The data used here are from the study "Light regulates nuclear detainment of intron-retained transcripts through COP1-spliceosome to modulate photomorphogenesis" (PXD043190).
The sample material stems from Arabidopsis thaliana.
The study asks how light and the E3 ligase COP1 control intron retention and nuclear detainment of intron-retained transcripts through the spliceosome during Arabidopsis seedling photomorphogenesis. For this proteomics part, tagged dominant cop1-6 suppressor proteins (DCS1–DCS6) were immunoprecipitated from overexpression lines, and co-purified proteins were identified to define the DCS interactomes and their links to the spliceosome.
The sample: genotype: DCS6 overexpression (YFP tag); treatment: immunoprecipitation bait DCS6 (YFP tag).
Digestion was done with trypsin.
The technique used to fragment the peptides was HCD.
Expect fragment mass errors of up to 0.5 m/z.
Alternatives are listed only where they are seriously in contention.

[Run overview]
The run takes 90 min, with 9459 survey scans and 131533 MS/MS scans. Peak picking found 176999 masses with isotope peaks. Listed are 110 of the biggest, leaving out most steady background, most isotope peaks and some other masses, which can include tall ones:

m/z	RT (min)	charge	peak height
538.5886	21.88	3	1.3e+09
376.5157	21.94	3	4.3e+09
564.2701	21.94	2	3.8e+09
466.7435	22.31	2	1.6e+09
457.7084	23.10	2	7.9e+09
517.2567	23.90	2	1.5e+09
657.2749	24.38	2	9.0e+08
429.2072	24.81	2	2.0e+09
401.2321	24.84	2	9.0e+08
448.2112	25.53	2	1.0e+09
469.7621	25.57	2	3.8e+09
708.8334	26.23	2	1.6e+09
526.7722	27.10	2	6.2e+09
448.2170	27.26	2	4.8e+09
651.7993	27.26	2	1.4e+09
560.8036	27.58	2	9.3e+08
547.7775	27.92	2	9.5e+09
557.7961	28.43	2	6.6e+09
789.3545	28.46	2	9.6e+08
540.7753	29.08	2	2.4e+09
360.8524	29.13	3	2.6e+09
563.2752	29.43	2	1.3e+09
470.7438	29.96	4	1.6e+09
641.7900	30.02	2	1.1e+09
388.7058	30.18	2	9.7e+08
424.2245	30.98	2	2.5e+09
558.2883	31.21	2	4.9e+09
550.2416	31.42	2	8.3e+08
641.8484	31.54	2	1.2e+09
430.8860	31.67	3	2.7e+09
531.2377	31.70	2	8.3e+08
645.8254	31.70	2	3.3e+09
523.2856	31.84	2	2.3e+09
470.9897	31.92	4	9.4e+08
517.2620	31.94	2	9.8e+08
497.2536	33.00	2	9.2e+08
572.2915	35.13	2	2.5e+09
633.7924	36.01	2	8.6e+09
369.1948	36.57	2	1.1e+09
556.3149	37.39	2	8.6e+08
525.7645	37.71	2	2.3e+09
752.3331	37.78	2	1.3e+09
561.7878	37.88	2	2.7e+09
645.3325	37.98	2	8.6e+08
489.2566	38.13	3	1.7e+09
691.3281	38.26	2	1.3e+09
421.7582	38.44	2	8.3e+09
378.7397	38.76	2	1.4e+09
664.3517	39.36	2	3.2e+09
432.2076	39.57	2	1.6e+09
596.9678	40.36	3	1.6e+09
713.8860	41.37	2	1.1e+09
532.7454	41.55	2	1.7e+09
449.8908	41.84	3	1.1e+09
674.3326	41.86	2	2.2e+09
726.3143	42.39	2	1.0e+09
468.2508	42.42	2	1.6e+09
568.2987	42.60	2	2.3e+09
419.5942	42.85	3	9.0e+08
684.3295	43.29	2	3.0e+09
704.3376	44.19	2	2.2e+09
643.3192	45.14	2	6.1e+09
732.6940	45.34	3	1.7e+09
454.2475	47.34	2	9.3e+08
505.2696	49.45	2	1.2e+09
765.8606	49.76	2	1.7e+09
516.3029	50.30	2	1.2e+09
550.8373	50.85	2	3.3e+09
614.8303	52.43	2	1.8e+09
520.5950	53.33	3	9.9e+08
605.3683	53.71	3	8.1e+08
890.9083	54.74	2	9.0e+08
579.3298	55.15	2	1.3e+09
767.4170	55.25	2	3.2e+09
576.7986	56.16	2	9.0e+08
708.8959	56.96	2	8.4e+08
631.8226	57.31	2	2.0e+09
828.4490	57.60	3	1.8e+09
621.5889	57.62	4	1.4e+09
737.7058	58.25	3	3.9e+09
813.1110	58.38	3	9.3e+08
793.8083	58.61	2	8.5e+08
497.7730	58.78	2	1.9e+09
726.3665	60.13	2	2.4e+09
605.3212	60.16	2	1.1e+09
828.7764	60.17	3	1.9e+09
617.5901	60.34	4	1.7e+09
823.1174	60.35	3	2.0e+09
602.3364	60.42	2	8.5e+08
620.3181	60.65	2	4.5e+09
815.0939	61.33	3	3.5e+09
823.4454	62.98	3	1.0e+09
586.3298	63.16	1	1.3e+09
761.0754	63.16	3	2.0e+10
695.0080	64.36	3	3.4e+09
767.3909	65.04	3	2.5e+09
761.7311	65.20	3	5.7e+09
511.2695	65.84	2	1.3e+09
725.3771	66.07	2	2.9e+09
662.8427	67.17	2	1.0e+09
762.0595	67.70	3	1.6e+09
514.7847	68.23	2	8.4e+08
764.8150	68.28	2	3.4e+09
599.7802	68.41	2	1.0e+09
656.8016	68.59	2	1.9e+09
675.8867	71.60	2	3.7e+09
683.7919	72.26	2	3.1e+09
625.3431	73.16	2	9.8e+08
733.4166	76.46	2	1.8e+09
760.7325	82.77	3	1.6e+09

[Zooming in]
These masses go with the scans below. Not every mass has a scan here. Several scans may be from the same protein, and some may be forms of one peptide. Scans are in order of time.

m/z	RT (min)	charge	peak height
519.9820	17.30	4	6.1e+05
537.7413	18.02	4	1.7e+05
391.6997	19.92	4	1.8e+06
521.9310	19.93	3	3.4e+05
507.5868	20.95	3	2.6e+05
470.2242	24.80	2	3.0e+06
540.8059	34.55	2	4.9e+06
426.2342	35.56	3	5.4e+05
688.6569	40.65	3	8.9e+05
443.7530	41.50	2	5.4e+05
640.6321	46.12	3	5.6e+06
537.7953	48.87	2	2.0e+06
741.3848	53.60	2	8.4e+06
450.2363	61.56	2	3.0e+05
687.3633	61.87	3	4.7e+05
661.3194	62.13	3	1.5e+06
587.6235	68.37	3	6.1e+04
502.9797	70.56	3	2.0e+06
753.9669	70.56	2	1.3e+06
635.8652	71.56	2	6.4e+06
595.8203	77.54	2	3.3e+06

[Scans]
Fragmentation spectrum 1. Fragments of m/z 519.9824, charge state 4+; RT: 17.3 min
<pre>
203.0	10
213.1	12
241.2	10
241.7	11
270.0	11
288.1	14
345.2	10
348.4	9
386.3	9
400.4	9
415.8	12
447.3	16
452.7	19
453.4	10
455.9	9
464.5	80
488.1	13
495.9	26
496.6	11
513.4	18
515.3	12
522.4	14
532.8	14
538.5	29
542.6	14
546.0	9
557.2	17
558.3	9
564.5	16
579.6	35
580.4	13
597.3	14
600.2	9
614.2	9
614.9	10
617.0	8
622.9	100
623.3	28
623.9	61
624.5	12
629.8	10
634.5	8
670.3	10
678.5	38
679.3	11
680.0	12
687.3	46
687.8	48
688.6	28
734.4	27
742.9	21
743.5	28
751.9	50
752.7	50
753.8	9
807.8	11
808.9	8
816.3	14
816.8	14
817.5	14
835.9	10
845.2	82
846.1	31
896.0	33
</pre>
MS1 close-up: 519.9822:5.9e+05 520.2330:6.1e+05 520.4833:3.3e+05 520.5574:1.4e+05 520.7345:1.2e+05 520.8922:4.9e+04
Putative IDs:
1. SAETGEEESDDQNKPERR	near certain
From: At4g21445 (CRR9, Q8W1B3)
Fragment matches: 288.1 (b3+) | 400.4 (y6++) | 464.5 (y7++) | 557.2 (y4+ or b6-H2O+) | 579.6 (y9++) | 622.9 (y10++) | 687.3 (y11++) | 751.9 (y12++) | 845.2 (y14++)

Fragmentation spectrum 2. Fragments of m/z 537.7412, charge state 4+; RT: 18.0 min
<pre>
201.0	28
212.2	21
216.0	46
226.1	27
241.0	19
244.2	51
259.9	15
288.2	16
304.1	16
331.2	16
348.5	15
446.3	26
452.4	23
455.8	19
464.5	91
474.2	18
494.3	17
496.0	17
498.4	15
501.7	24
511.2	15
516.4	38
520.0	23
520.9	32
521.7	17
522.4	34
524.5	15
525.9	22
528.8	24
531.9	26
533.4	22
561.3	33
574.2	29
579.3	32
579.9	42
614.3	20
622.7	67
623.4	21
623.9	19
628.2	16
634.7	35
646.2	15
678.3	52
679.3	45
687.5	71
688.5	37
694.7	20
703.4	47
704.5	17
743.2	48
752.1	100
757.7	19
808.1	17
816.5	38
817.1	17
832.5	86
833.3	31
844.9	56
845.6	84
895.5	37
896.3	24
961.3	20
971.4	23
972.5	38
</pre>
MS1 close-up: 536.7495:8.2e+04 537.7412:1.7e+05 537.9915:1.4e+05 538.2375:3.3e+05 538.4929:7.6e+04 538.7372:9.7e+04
Relative to scan 1, this peptide measures about 71.04 Da heavier. Recurring here: scan 1's y7++, y9++, y10++, y11++ and y12++.
Putative IDs:
1. ASAETGEEESDDQNKPERR	near certain
From: At4g21445 (CRR9, Q8W1B3)
Fragment matches: 212.2 (b3-H2O+) | 331.2 (y2+) | 464.5 (y7++) | 501.7 (y12+++) | 533.4 (p-H2O++++) | 579.3 (y9++) | 622.7 (y10++) | 628.2 (b7-H2O+) | 646.2 (b7+) | 687.5 (y11++) | 752.1 (y12++) | 816.5 (y13++) | 844.9 (y14++ or b16++) | 895.5 (y15++)

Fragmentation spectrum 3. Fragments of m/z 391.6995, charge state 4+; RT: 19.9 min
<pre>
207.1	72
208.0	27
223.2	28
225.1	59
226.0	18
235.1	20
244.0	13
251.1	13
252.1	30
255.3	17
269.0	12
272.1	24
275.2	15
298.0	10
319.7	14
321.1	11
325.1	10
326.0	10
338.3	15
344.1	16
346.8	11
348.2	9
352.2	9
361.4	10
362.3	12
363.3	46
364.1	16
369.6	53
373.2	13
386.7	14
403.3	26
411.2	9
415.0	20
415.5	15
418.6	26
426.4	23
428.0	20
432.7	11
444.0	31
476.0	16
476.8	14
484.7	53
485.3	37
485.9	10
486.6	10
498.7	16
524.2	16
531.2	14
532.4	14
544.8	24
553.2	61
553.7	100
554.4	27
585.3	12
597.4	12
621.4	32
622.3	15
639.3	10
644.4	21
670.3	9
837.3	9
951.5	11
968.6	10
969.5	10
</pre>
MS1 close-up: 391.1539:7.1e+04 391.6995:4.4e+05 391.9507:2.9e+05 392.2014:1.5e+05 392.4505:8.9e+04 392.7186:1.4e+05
Putative IDs:
1. AYSHHNESPLRPR	near certain
From: hypothetical protein (At5g19140, A0A178UAU4)
Fragment matches: 207.1 (a2+) | 235.1 (b2+) | 272.1 (y2+) | 363.3 (y6++) | 369.6 (y9+++) | 411.2 (y3-NH3+ or b7-H2O++) | 444.0 (y11+++) | 484.7 (y8++) | 553.7 (y9++) | 621.4 (y5-NH3+ or y10++) | 968.6 (y8+)

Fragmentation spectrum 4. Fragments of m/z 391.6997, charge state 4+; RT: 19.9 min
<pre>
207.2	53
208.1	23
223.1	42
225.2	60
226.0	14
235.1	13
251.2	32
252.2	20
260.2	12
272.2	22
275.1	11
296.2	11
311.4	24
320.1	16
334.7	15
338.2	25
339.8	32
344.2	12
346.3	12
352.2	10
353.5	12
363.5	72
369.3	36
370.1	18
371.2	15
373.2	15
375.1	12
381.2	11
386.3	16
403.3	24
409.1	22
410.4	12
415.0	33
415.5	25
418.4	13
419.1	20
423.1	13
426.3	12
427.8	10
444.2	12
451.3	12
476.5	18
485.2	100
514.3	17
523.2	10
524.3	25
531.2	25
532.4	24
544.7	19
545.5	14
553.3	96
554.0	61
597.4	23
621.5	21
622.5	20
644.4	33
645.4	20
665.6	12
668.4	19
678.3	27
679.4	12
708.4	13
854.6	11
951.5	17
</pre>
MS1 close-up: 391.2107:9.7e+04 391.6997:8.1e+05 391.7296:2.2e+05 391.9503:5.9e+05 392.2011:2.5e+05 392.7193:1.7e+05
The same precursor as scan 3 and at about the same time. Recurring here: that scan's b2+, y2+, y6++, y9++ and y9+++.
Putative IDs:
1. AYSHHNESPLRPR	near certain
From: hypothetical protein (At5g19140, A0A178UAU4)
Fragment matches: 207.2 (a2+) | 235.1 (b2+) | 272.2 (y2+) | 363.5 (y6++) | 369.3 (y9+++) | 415.0 (y10+++) | 427.8 (y7++) | 485.2 (y8++) | 524.3 (y4-NH3+) | 553.3 (y9++) | 665.6 (y11++) | 854.6 (y7+)

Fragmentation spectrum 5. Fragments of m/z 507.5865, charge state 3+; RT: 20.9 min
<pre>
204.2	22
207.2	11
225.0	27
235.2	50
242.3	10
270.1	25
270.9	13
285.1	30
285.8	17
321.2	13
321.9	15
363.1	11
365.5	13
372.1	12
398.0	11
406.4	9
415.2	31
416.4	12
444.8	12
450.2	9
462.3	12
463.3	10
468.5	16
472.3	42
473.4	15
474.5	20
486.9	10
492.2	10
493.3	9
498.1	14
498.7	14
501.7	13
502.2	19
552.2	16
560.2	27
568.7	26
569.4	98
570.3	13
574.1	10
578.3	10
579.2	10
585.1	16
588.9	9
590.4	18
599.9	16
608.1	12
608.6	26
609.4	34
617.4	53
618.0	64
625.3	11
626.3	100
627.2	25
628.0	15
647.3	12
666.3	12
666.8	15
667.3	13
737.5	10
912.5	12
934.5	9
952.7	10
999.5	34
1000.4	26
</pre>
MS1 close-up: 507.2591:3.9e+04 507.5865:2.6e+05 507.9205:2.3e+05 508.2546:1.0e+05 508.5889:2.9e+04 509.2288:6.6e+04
Putative IDs:
1. STVPHSASQGPGPNGK	near certain
From: At2g43770 (At2g43770, O22826)
Fragment matches: 204.2 (y2+) | 415.2 (y4+) | 472.3 (y5+) | 473.4 (y5+ M+1) | 501.7 (p-H2O+++) | 568.7 (y12++) | 569.4 (y6+) | 570.3 (y6+ M+1) | 609.4 (b6+) | 617.4 (y13++) | 626.3 (y7+) | 627.2 (y7+ M+1) | 666.8 (y14++) | 912.5 (y10+) | 999.5 (y11+) | 1000.4 (y11+ M+1)

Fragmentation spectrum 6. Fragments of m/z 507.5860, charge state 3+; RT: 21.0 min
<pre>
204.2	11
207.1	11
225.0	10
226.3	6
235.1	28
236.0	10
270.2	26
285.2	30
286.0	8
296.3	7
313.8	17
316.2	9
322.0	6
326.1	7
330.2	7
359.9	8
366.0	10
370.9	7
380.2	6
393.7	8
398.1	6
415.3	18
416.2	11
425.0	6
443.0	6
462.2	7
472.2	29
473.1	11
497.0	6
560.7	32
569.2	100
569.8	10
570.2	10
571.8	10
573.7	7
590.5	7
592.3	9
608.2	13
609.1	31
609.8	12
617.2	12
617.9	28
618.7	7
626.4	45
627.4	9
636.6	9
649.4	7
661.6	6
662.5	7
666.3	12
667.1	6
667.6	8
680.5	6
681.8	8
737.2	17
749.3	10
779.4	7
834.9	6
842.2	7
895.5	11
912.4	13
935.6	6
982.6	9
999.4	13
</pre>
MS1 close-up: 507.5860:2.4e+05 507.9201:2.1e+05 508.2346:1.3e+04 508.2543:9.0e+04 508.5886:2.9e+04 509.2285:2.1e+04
The same precursor as scan 5 and at about the same time. The peaks in common include that scan's y2+, y4+, y5+, y6+, y7+, y10+, y11+ and y13++.
Putative IDs:
1. STVPHSASQGPGPNGK	near certain
From: At2g43770 (At2g43770, O22826)
Fragment matches: 204.2 (y2+) | 270.2 (b3-H2O+) | 285.2 (y6++) | 313.8 (y7++) | 415.3 (y4+) | 472.2 (y5+) | 473.1 (y5+ M+1) | 569.2 (y6+) | 608.2 (y7-H2O+ or y13-H2O++) | 609.1 (b6+) | 617.2 (y13++) | 626.4 (y7+) | 627.4 (y7+ M+1) | 680.5 (b7+) | 749.3 (b8-H2O+) | 895.5 (b9+) | 912.4 (y10+) | 999.4 (y11+)

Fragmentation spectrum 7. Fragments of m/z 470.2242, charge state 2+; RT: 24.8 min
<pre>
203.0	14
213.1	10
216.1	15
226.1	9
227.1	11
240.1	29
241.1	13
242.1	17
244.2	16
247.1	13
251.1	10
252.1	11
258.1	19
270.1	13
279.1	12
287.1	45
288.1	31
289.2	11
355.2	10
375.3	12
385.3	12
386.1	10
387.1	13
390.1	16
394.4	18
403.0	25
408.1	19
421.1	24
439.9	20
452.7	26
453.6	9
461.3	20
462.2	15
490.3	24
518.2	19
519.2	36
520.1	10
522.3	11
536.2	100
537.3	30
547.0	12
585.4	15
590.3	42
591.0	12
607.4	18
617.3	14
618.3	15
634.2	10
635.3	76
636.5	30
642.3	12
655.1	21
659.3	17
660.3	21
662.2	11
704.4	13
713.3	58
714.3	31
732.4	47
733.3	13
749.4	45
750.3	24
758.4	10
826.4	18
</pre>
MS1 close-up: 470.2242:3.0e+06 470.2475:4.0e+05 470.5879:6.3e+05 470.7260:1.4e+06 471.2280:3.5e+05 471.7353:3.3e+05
Putative IDs:
1. KEYDVNTA	very likely
From: Large ribosomal subunit protein uL1c (RPL1, Q9LY66)
Fragment matches: 240.1 (b2-H2O+) | 258.1 (b2+) | 287.1 (y3-H2O+) | 421.1 (b3+) | 461.3 (p-H2O++) | 518.2 (b4-H2O+) | 519.2 (y5+) | 520.1 (y5+ M+1) | 536.2 (b4+) | 537.3 (b4+ M+1) | 617.3 (b5-H2O+) | 618.3 (b5-NH3+) | 635.3 (b5+) | 636.5 (b5+ M+1) | 749.4 (b6+) | 750.3 (b6+ M+1)

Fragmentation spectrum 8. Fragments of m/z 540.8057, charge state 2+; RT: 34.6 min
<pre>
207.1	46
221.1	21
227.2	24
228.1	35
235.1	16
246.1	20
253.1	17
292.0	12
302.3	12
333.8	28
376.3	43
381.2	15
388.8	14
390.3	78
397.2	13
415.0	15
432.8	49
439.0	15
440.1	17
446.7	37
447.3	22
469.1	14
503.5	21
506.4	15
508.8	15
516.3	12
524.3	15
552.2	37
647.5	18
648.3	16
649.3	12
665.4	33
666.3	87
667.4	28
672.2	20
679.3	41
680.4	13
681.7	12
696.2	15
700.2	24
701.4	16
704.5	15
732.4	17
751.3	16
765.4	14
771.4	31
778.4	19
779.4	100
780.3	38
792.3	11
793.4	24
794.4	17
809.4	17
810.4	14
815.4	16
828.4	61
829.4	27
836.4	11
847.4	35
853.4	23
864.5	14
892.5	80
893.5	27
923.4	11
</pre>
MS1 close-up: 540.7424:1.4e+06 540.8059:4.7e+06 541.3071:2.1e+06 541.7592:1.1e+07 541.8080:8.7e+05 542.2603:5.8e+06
Putative IDs:
1. VKEGDHIIIG	toss-up
2. VKEGDHLIIG	toss-up
Mass alone cannot separate the I and L versions.
From: Small ribosomal subunit protein uS17z (RPS11A, P16181)
Fragment matches, assuming the first: 228.1 (b2+) | 302.3 (y3+) | 390.3 (b7++) | 397.2 (b4-NH3+) | 446.7 (b8++) | 552.2 (y5+) | 666.3 (b6+) | 667.4 (y6+) | 779.4 (b7+) | 780.3 (b7+ M+1) | 853.4 (y8+) | 892.5 (b8+) | 893.5 (b8+ M+1)

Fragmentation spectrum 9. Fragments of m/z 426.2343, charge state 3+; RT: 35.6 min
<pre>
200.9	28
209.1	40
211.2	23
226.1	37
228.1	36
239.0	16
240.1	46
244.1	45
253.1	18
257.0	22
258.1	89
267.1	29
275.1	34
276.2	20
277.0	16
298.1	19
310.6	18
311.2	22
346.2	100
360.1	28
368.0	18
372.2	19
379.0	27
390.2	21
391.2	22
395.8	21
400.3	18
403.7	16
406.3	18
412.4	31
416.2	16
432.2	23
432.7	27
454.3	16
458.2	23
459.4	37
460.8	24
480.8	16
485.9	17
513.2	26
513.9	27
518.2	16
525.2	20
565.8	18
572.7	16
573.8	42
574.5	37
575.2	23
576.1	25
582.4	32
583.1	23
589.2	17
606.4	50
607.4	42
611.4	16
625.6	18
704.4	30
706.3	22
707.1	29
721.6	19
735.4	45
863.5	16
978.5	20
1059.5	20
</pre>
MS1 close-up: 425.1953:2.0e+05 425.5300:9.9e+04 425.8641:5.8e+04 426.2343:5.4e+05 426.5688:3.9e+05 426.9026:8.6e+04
Putative IDs:
1. LNADKEFLAQK	near certain
From: AMP deaminase (AMPD, O80452)
Fragment matches: 228.1 (b2+) | 258.1 (y2-NH3+) | 275.1 (y2+) | 346.2 (y3+) | 432.7 (y7++) | 459.4 (y4+) | 565.8 (b10++) | 582.4 (y10++) | 606.4 (y5+) | 735.4 (y6+) | 863.5 (y7+) | 978.5 (y8+)

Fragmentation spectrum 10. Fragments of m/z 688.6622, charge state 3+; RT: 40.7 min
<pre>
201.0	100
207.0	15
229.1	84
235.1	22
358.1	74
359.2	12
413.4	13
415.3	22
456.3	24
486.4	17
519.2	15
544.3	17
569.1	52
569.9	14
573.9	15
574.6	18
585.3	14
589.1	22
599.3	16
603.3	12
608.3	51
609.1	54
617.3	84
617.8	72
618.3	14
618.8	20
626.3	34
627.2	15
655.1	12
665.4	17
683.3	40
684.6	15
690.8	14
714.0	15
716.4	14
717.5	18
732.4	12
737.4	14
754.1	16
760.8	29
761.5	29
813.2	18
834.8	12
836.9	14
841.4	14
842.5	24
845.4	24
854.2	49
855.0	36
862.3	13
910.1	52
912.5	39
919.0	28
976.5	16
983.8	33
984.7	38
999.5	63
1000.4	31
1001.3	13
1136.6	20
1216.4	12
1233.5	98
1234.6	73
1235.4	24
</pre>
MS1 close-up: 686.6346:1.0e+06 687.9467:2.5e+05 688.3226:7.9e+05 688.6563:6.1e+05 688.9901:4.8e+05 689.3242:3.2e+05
Compared with scan 5, the neutral mass is about 543.23 Da heavier. Shared peaks include that scan's y4+, y7+, y10+, y11+ and y13++.
Putative IDs:
1. PMEWSTVPHSASQGPGPNGK	very likely
From: At2g43770 (At2g43770, O22826)
Fragment matches: 201.0 (a2+) | 229.1 (b2+) | 358.1 (b3+) | 359.2 (b3+ M+1) | 415.3 (y4+) | 544.3 (b4+) | 569.1 (y12++ or y6+) | 603.3 (b11-H2O++ or a5+) | 608.3 (y7-H2O+) | 617.3 (y13++) | 626.3 (y7+) | 627.2 (y7+ M+1) | 717.5 (y15++) | 732.4 (b6+) | 760.8 (y16++) | 841.4 (y9+) | 854.2 (y17++) | 912.5 (y10+) | 983.8 (y19++) | 999.5 (y11+) | 1000.4 (y11+ M+1) | 1136.6 (y12+) | 1233.5 (y13+) | 1234.6 (y13+ M+1)

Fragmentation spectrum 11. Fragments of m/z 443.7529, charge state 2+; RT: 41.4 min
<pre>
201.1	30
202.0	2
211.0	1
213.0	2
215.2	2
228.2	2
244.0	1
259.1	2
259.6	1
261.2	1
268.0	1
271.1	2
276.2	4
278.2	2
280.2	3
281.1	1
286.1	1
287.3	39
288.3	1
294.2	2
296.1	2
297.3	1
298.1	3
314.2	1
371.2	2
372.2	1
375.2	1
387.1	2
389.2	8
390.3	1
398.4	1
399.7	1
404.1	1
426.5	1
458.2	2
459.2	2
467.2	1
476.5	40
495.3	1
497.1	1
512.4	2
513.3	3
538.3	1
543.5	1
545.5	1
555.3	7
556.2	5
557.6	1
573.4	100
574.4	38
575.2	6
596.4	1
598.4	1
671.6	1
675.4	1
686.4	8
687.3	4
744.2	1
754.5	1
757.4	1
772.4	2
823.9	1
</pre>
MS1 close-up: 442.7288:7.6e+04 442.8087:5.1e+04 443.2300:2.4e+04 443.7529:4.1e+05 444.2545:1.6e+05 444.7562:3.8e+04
Putative IDs:
1. EALPSLTR	near certain
From: Conserved oligomeric Golgi complex subunit 3 (COG3, F4HQ84)
Fragment matches: 201.1 (b2+) | 276.2 (y2+) | 278.2 (y5-H2O++) | 287.3 (y5++) | 371.2 (y3-H2O+) | 389.2 (y3+) | 390.3 (y3+ M+1) | 459.2 (y4-NH3+) | 476.5 (y4+) | 555.3 (y5-H2O+) | 573.4 (y5+) | 574.4 (y5+ M+1) | 686.4 (y6+) | 687.3 (y6+ M+1)

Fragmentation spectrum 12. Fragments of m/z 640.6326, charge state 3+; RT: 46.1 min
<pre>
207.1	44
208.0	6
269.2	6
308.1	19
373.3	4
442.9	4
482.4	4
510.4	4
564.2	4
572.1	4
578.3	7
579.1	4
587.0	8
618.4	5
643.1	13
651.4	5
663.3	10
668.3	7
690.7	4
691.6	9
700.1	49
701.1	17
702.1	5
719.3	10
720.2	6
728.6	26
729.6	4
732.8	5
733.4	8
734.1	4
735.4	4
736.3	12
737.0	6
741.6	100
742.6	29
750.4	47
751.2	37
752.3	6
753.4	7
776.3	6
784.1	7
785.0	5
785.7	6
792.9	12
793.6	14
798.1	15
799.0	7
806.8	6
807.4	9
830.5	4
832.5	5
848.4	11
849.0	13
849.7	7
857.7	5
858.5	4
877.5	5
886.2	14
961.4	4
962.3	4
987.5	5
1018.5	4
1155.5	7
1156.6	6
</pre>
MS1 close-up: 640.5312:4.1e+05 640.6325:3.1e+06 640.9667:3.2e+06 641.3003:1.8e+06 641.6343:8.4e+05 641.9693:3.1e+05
Putative IDs:
1. KGEATMTLEGHQDTITGM	near certain
From: At2g43770 (At2g43770, O22826)
Fragment matches: 207.1 (y2+) | 308.1 (y3+) | 578.3 (b11++) | 618.4 (b6+) | 700.1 (b13++) | 719.3 (b7+) | 741.6 (b14-H2O++) | 750.4 (b14++) | 798.1 (b15-H2O++) | 832.5 (b8+) | 848.4 (b16-H2O++) | 886.2 (b17++) | 961.4 (b9+) | 1018.5 (b10+) | 1155.5 (b11+) | 1156.6 (b11+ M+1)

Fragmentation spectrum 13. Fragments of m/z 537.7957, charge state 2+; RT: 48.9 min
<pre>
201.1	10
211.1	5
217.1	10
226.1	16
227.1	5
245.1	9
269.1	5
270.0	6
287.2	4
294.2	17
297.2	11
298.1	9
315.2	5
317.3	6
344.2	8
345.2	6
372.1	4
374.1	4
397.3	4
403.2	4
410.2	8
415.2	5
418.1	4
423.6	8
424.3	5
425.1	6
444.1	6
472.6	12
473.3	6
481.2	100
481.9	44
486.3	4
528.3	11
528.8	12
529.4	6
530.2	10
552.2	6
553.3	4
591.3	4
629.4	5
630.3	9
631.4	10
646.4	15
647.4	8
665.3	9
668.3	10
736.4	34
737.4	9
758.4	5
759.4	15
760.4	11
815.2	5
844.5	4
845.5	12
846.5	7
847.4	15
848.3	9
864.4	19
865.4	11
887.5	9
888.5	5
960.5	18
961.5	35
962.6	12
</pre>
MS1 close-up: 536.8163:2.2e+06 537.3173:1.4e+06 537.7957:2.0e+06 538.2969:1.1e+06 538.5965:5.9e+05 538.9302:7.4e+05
Putative IDs:
1. IPQAIEEFK	near certain
From: Large ribosomal subunit protein uL1c (RPL1, Q9LY66)
Fragment matches: 211.1 (b2+) | 294.2 (y2+) | 410.2 (b4+) | 481.2 (y8++) | 528.8 (p-H2O++) | 665.3 (y5+) | 736.4 (y6+) | 737.4 (y6+ M+1) | 847.4 (y7-NH3+) | 848.3 (y7-NH3+ M+1) | 864.4 (y7+) | 865.4 (y7+ M+1) | 961.5 (y8+) | 962.6 (y8+ M+1)

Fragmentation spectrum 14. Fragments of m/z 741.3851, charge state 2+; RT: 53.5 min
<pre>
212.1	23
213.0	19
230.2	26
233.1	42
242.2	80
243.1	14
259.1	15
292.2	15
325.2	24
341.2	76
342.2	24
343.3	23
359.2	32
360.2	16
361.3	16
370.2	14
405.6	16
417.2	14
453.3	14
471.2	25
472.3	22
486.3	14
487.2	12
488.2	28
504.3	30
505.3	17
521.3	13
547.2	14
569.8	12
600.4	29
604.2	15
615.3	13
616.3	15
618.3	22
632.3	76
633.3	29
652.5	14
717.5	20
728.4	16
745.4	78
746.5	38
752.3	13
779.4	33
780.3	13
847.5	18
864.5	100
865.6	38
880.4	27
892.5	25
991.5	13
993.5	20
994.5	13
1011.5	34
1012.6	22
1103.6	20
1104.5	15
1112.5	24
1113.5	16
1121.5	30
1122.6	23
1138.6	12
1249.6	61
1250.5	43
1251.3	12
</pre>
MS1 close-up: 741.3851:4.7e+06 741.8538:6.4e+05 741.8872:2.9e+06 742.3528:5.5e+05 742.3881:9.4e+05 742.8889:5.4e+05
Putative IDs:
1. GAIQTFPDKYQIT	near certain
From: At2g43770 (At2g43770, O22826)
Fragment matches: 233.1 (y2+) | 242.2 (b3+) | 361.3 (y3+) | 370.2 (b4+) | 453.3 (b5-H2O+) | 471.2 (b5+) | 600.4 (b6-H2O+) | 618.3 (b6+) | 864.5 (y7+) | 865.6 (y7+ M+1) | 1011.5 (y8+) | 1012.6 (y8+ M+1) | 1103.6 (b10-H2O+) | 1112.5 (y9+) | 1113.5 (y9+ M+1) | 1121.5 (b10+) | 1122.6 (b10+ M+1) | 1249.6 (b11+) | 1250.5 (b11+ M+1)

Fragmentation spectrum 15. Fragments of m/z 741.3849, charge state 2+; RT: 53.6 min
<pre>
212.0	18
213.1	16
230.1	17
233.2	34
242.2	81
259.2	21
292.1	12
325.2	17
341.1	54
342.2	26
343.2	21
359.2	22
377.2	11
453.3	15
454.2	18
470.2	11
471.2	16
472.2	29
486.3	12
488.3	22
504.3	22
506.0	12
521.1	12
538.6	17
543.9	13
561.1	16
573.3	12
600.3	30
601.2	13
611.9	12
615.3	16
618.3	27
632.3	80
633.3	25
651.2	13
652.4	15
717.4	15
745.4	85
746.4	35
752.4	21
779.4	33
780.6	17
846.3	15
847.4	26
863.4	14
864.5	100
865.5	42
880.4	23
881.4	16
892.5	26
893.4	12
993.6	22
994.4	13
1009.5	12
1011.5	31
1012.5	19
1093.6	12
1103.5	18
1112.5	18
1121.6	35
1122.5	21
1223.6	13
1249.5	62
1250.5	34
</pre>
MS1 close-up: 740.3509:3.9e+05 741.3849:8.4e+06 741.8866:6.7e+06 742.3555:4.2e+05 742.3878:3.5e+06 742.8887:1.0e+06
The same precursor as scan 14 and at about the same time. Recurring here: scan 14's b5+, b6+, b10+, b11+, y2+, y7+, y8+ and y9+.
Putative IDs:
1. GAIQTFPDKYQIT	near certain
From: At2g43770 (At2g43770, O22826)
Fragment matches: 233.2 (y2+) | 242.2 (b3+) | 453.3 (b5-H2O+) | 454.2 (b5-NH3+) | 471.2 (b5+) | 600.3 (b6-H2O+) | 601.2 (b6-H2O+ M+1) | 618.3 (b6+) | 652.4 (y5+) | 847.4 (y7-NH3+) | 864.5 (y7+) | 865.5 (y7+ M+1) | 1011.5 (y8+) | 1012.5 (y8+ M+1) | 1093.6 (a10+) | 1103.5 (b10-H2O+) | 1112.5 (y9+) | 1121.6 (b10+) | 1122.5 (b10+ M+1) | 1223.6 (y10-NH3+) | 1249.5 (b11+) | 1250.5 (b11+ M+1)

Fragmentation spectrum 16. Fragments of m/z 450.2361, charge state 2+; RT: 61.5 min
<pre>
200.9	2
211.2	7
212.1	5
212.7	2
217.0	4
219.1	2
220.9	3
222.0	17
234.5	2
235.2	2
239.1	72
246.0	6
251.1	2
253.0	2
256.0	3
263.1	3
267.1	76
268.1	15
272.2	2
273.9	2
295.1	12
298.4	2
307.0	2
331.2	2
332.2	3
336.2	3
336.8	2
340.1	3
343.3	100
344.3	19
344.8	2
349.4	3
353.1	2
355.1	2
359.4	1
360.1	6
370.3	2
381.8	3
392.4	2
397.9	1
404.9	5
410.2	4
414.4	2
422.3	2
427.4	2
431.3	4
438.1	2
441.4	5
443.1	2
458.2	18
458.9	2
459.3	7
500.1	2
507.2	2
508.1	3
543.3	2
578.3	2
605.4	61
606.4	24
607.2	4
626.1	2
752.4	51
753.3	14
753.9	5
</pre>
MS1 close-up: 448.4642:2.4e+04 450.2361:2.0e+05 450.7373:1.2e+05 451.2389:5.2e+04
Putative IDs:
1. FFFDPVK	near certain
From: hypothetical protein (AT9943_LOCUS2334, A0A7G2DX04)
Fragment matches: 246.0 (y2+) | 267.1 (a2+) | 295.1 (b2+) | 343.3 (y3+) | 458.2 (y4+) | 605.4 (y5+) | 606.4 (y5+ M+1) | 752.4 (y6+)

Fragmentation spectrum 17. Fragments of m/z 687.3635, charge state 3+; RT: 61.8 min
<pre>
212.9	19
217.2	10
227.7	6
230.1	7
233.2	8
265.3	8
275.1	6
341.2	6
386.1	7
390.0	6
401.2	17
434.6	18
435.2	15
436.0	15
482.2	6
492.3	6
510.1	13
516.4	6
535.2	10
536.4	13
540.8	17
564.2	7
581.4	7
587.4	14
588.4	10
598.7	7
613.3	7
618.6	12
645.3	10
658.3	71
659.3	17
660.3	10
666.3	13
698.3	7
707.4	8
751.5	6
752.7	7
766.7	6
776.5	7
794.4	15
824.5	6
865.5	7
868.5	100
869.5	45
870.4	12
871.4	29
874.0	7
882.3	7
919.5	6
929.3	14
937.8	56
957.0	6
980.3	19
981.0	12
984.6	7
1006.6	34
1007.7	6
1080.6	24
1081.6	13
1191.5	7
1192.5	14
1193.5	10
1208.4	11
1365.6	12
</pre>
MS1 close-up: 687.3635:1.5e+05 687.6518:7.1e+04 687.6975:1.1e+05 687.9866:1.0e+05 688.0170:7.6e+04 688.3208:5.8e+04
Putative IDs:
1. SVSGDLHGVQPDPIAADILR	near certain
From: AMP deaminase (AMPD, O80452)
Fragment matches: 386.1 (y7++) | 401.2 (y3+) | 434.6 (y8++) | 492.3 (y9++) | 516.4 (y4+) | 540.8 (y10++) | 587.4 (y5+) | 645.3 (b13++ or y12-H2O++) | 658.3 (y6+) | 659.3 (y6+ M+1) | 751.5 (y14++) | 865.5 (y16++) | 868.5 (y8+) | 869.5 (y8+ M+1) | 937.8 (y18++) | 980.3 (b10+) | 1080.6 (y10+) | 1081.6 (y10+ M+1) | 1192.5 (b12+) | 1193.5 (b12+ M+1)

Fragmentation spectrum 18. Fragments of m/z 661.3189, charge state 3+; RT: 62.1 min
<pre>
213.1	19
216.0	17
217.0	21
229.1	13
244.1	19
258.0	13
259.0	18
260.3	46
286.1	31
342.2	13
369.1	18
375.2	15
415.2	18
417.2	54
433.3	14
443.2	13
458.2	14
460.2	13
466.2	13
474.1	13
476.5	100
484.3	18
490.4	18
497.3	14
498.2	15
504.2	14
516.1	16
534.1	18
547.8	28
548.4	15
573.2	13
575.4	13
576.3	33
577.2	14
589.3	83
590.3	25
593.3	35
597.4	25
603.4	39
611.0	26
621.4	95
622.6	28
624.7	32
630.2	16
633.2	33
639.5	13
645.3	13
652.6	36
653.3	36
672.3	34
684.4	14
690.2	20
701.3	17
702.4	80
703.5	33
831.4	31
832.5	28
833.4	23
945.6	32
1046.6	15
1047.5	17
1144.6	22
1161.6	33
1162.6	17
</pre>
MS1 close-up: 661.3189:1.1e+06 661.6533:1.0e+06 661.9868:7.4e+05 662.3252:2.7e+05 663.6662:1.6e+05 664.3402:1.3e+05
Putative IDs:
1. SSEETSSIDTNELITDLK	near certain
From: Protein CURVATURE THYLAKOID 1A, chloroplastic (CURT1A, O04616)
Fragment matches: 260.3 (y2+) | 286.1 (b3-H2O+) | 375.2 (y3+) | 415.2 (b4-H2O+) | 433.3 (b4+) | 458.2 (y4-H2O+) | 476.5 (y4+) | 534.1 (b5+) | 576.3 (b11++) | 589.3 (y5+) | 590.3 (y5+ M+1) | 621.4 (b6+) | 684.4 (y6-H2O+) | 690.2 (b7-H2O+) | 702.4 (y6+) | 703.5 (y6+ M+1) | 831.4 (y7+) | 945.6 (y8+) | 1046.6 (y9+) | 1161.6 (y10+) | 1162.6 (y10+ M+1)

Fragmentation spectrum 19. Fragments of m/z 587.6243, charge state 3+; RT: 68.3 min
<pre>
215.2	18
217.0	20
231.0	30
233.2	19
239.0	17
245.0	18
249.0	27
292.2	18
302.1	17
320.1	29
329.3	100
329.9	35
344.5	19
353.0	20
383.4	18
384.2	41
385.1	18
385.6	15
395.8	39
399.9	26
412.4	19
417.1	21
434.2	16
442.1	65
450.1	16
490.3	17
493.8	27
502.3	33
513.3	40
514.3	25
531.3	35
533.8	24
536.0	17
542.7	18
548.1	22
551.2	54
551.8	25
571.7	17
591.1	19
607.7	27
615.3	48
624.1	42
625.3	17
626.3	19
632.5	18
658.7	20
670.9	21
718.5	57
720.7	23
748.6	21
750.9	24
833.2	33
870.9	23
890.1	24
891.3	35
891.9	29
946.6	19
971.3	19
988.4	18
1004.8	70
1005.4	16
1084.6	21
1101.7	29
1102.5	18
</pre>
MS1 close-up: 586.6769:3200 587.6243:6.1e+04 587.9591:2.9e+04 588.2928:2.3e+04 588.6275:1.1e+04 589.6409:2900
Putative IDs:
1. FNDGLLPNGDFELGPR	near certain
From: Protein BIIDXI (BDX, Q8LAR0)
Fragment matches: 329.3 (y3+) | 417.1 (b4-NH3+ or y7++) | 434.2 (b4+) | 442.1 (y4+) | 513.3 (b10-H2O++) | 551.2 (y10++) | 718.5 (y6+) | 750.9 (y14++) | 833.2 (y7+) | 1004.8 (y9+) | 1101.7 (y10+) | 1102.5 (y10+ M+1)

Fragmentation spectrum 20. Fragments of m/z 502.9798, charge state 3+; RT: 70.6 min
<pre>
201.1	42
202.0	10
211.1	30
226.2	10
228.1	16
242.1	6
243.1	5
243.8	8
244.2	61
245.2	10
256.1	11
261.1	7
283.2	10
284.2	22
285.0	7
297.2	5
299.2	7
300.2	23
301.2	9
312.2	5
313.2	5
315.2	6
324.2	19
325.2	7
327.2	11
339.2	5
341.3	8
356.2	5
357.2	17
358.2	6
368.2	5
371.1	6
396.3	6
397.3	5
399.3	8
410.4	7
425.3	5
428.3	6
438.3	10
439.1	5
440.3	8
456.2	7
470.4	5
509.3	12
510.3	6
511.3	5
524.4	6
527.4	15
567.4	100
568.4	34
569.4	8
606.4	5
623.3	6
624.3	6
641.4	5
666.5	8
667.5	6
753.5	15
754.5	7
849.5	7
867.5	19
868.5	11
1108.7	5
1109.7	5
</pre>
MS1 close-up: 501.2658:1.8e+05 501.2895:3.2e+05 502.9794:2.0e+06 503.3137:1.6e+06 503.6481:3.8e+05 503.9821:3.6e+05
Putative IDs:
1. SIVVGAINSVPLLPK	near certain
From: Protein CURVATURE THYLAKOID 1A, chloroplastic (CURT1A, O04616)
Fragment matches: 201.1 (b2+) | 226.2 (y2-H2O+) | 244.2 (y2+) | 283.2 (b3-NH3+) | 284.2 (y5++) | 300.2 (b3+) | 357.2 (y3+) | 358.2 (y3+ M+1) | 399.3 (b4+) | 428.3 (a5+) | 438.3 (b5-H2O+) | 456.2 (b5+) | 470.4 (y4+) | 509.3 (b6-H2O+) | 527.4 (b6+) | 567.4 (y5+) | 568.4 (y5+ M+1) | 666.5 (y6+) | 753.5 (y7+) | 849.5 (y8-H2O+) | 867.5 (y8+) | 868.5 (y8+ M+1) | 1108.7 (y11+)

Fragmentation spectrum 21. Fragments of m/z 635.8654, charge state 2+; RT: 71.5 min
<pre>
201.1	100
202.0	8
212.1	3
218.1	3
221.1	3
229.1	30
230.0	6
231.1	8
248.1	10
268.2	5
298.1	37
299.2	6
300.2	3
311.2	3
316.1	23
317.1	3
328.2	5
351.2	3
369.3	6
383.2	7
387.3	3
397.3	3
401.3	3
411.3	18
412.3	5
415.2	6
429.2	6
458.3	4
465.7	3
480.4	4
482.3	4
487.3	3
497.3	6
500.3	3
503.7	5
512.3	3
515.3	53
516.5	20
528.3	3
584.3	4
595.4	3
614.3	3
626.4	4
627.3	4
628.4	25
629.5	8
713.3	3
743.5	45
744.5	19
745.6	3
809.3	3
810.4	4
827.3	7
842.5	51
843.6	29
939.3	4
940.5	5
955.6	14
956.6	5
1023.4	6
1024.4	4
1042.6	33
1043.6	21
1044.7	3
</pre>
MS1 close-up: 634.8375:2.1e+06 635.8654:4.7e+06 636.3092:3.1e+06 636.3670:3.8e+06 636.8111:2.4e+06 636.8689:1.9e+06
Putative IDs:
1. DISLVDLPGITK	near certain
From: Dynamin-related protein 3B (DRP3B, Q8LFT2)
Fragment matches: 201.1 (a2+) | 229.1 (b2+) | 231.1 (y2-NH3+) | 248.1 (y2+) | 298.1 (b3-H2O+) | 316.1 (b3+) | 411.3 (b4-H2O+) | 429.2 (b4+) | 497.3 (y5-H2O+) | 500.3 (a5+) | 515.3 (y5+) | 516.5 (y5+ M+1) | 528.3 (b5+) | 628.4 (y6+) | 629.5 (y6+ M+1) | 743.5 (y7+) | 744.5 (y7+ M+1) | 842.5 (y8+) | 843.6 (y8+ M+1) | 955.6 (y9+) | 956.6 (y9+ M+1) | 1042.6 (y10+) | 1043.6 (y10+ M+1)

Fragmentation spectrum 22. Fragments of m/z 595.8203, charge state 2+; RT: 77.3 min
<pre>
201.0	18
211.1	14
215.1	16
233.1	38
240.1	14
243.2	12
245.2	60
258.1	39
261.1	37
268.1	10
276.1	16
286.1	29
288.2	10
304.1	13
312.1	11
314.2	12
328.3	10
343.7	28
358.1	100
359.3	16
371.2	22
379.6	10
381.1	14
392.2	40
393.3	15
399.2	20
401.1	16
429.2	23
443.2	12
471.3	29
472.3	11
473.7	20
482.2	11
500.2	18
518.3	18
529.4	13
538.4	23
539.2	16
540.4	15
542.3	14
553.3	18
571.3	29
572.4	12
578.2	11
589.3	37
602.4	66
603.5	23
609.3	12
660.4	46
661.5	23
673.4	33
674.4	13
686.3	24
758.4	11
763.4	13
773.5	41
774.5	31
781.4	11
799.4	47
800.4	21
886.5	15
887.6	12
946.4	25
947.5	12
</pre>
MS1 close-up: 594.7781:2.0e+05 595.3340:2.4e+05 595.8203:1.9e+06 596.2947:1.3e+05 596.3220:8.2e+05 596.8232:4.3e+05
Putative IDs:
1. TSSLEAPIM(ox)LL	near certain
From: At2g43770 (At2g43770, O22826)
Fragment matches: 245.2 (y2+) | 258.1 (b3-H2O+) | 276.1 (b3+) | 371.2 (b4-H2O+) | 392.2 (y3+) | 393.3 (y3+ M+1) | 500.2 (b5-H2O+) | 518.3 (b5+) | 571.3 (b6-H2O+) | 572.4 (b6-H2O+ M+1) | 589.3 (b6+) | 602.4 (y5+) | 603.5 (y5+ M+1) | 673.4 (y6+) | 674.4 (y6+ M+1) | 686.3 (b7+) | 781.4 (b8-H2O+) | 799.4 (b8+) | 800.4 (b8+ M+1) | 946.4 (b9+) | 947.5 (b9+ M+1)

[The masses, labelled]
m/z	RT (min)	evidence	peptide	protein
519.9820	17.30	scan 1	SAETGEEESDDQNKPERR	CRR9
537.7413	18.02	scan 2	ASAETGEEESDDQNKPERR	CRR9
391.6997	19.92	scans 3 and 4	AYSHHNESPLRPR	hypothetical protein (A0A178UAU4)
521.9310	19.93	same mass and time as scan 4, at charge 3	AYSHHNESPLRPR	hypothetical protein (A0A178UAU4)
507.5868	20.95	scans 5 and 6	STVPHSASQGPGPNGK	At2g43770 (O22826)
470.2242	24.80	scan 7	KEYDVNTA	RPL1
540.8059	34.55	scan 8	VKEGDHIIIG (I or L uncertain)	RPS11A
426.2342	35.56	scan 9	LNADKEFLAQK	AMPD
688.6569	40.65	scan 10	PMEWSTVPHSASQGPGPNGK	At2g43770 (O22826)
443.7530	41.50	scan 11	EALPSLTR	COG3
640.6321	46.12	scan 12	KGEATMTLEGHQDTITGM	At2g43770 (O22826)
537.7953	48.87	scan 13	IPQAIEEFK	RPL1
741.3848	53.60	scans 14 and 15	GAIQTFPDKYQIT	At2g43770 (O22826)
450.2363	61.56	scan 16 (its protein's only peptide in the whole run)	FFFDPVK	hypothetical protein (A0A7G2DX04) (rests on one peptide)
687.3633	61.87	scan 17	SVSGDLHGVQPDPIAADILR	AMPD
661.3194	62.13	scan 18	SSEETSSIDTNELITDLK	CURT1A
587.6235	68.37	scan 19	FNDGLLPNGDFELGPR	BDX
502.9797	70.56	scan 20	SIVVGAINSVPLLPK	CURT1A
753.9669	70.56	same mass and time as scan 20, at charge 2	SIVVGAINSVPLLPK	CURT1A
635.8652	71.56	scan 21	DISLVDLPGITK	DRP3B
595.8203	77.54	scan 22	TSSLEAPIM(ox)LL	At2g43770 (O22826)

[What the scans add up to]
- Scans 1 and 2: 2 peptides of At4g21445 (CRR9, Q8W1B3). These scans cover residues 54-72 of its 154 residues.
- Scans 5, 6, 10, 12, 14, 15 and 22: 5 peptides of At2g43770 (At2g43770, O22826). These scans cover residues 17-36, 39-49, 172-184 and 211-228 of its 343 residues.
- Scans 7 and 13: 2 peptides of Large ribosomal subunit protein uL1c (RPL1, Q9LY66). These scans cover residues 127-134 and 257-265 of its 346 residues.
- Scans 9 and 17: 2 peptides of AMP deaminase (AMPD, O80452). These scans cover residues 203-222 and 365-375 of its 839 residues.
- Scans 18 and 20: 2 peptides of Protein CURVATURE THYLAKOID 1A, chloroplastic (CURT1A, O04616). These scans cover residues 64-81 and 108-122 of its 164 residues.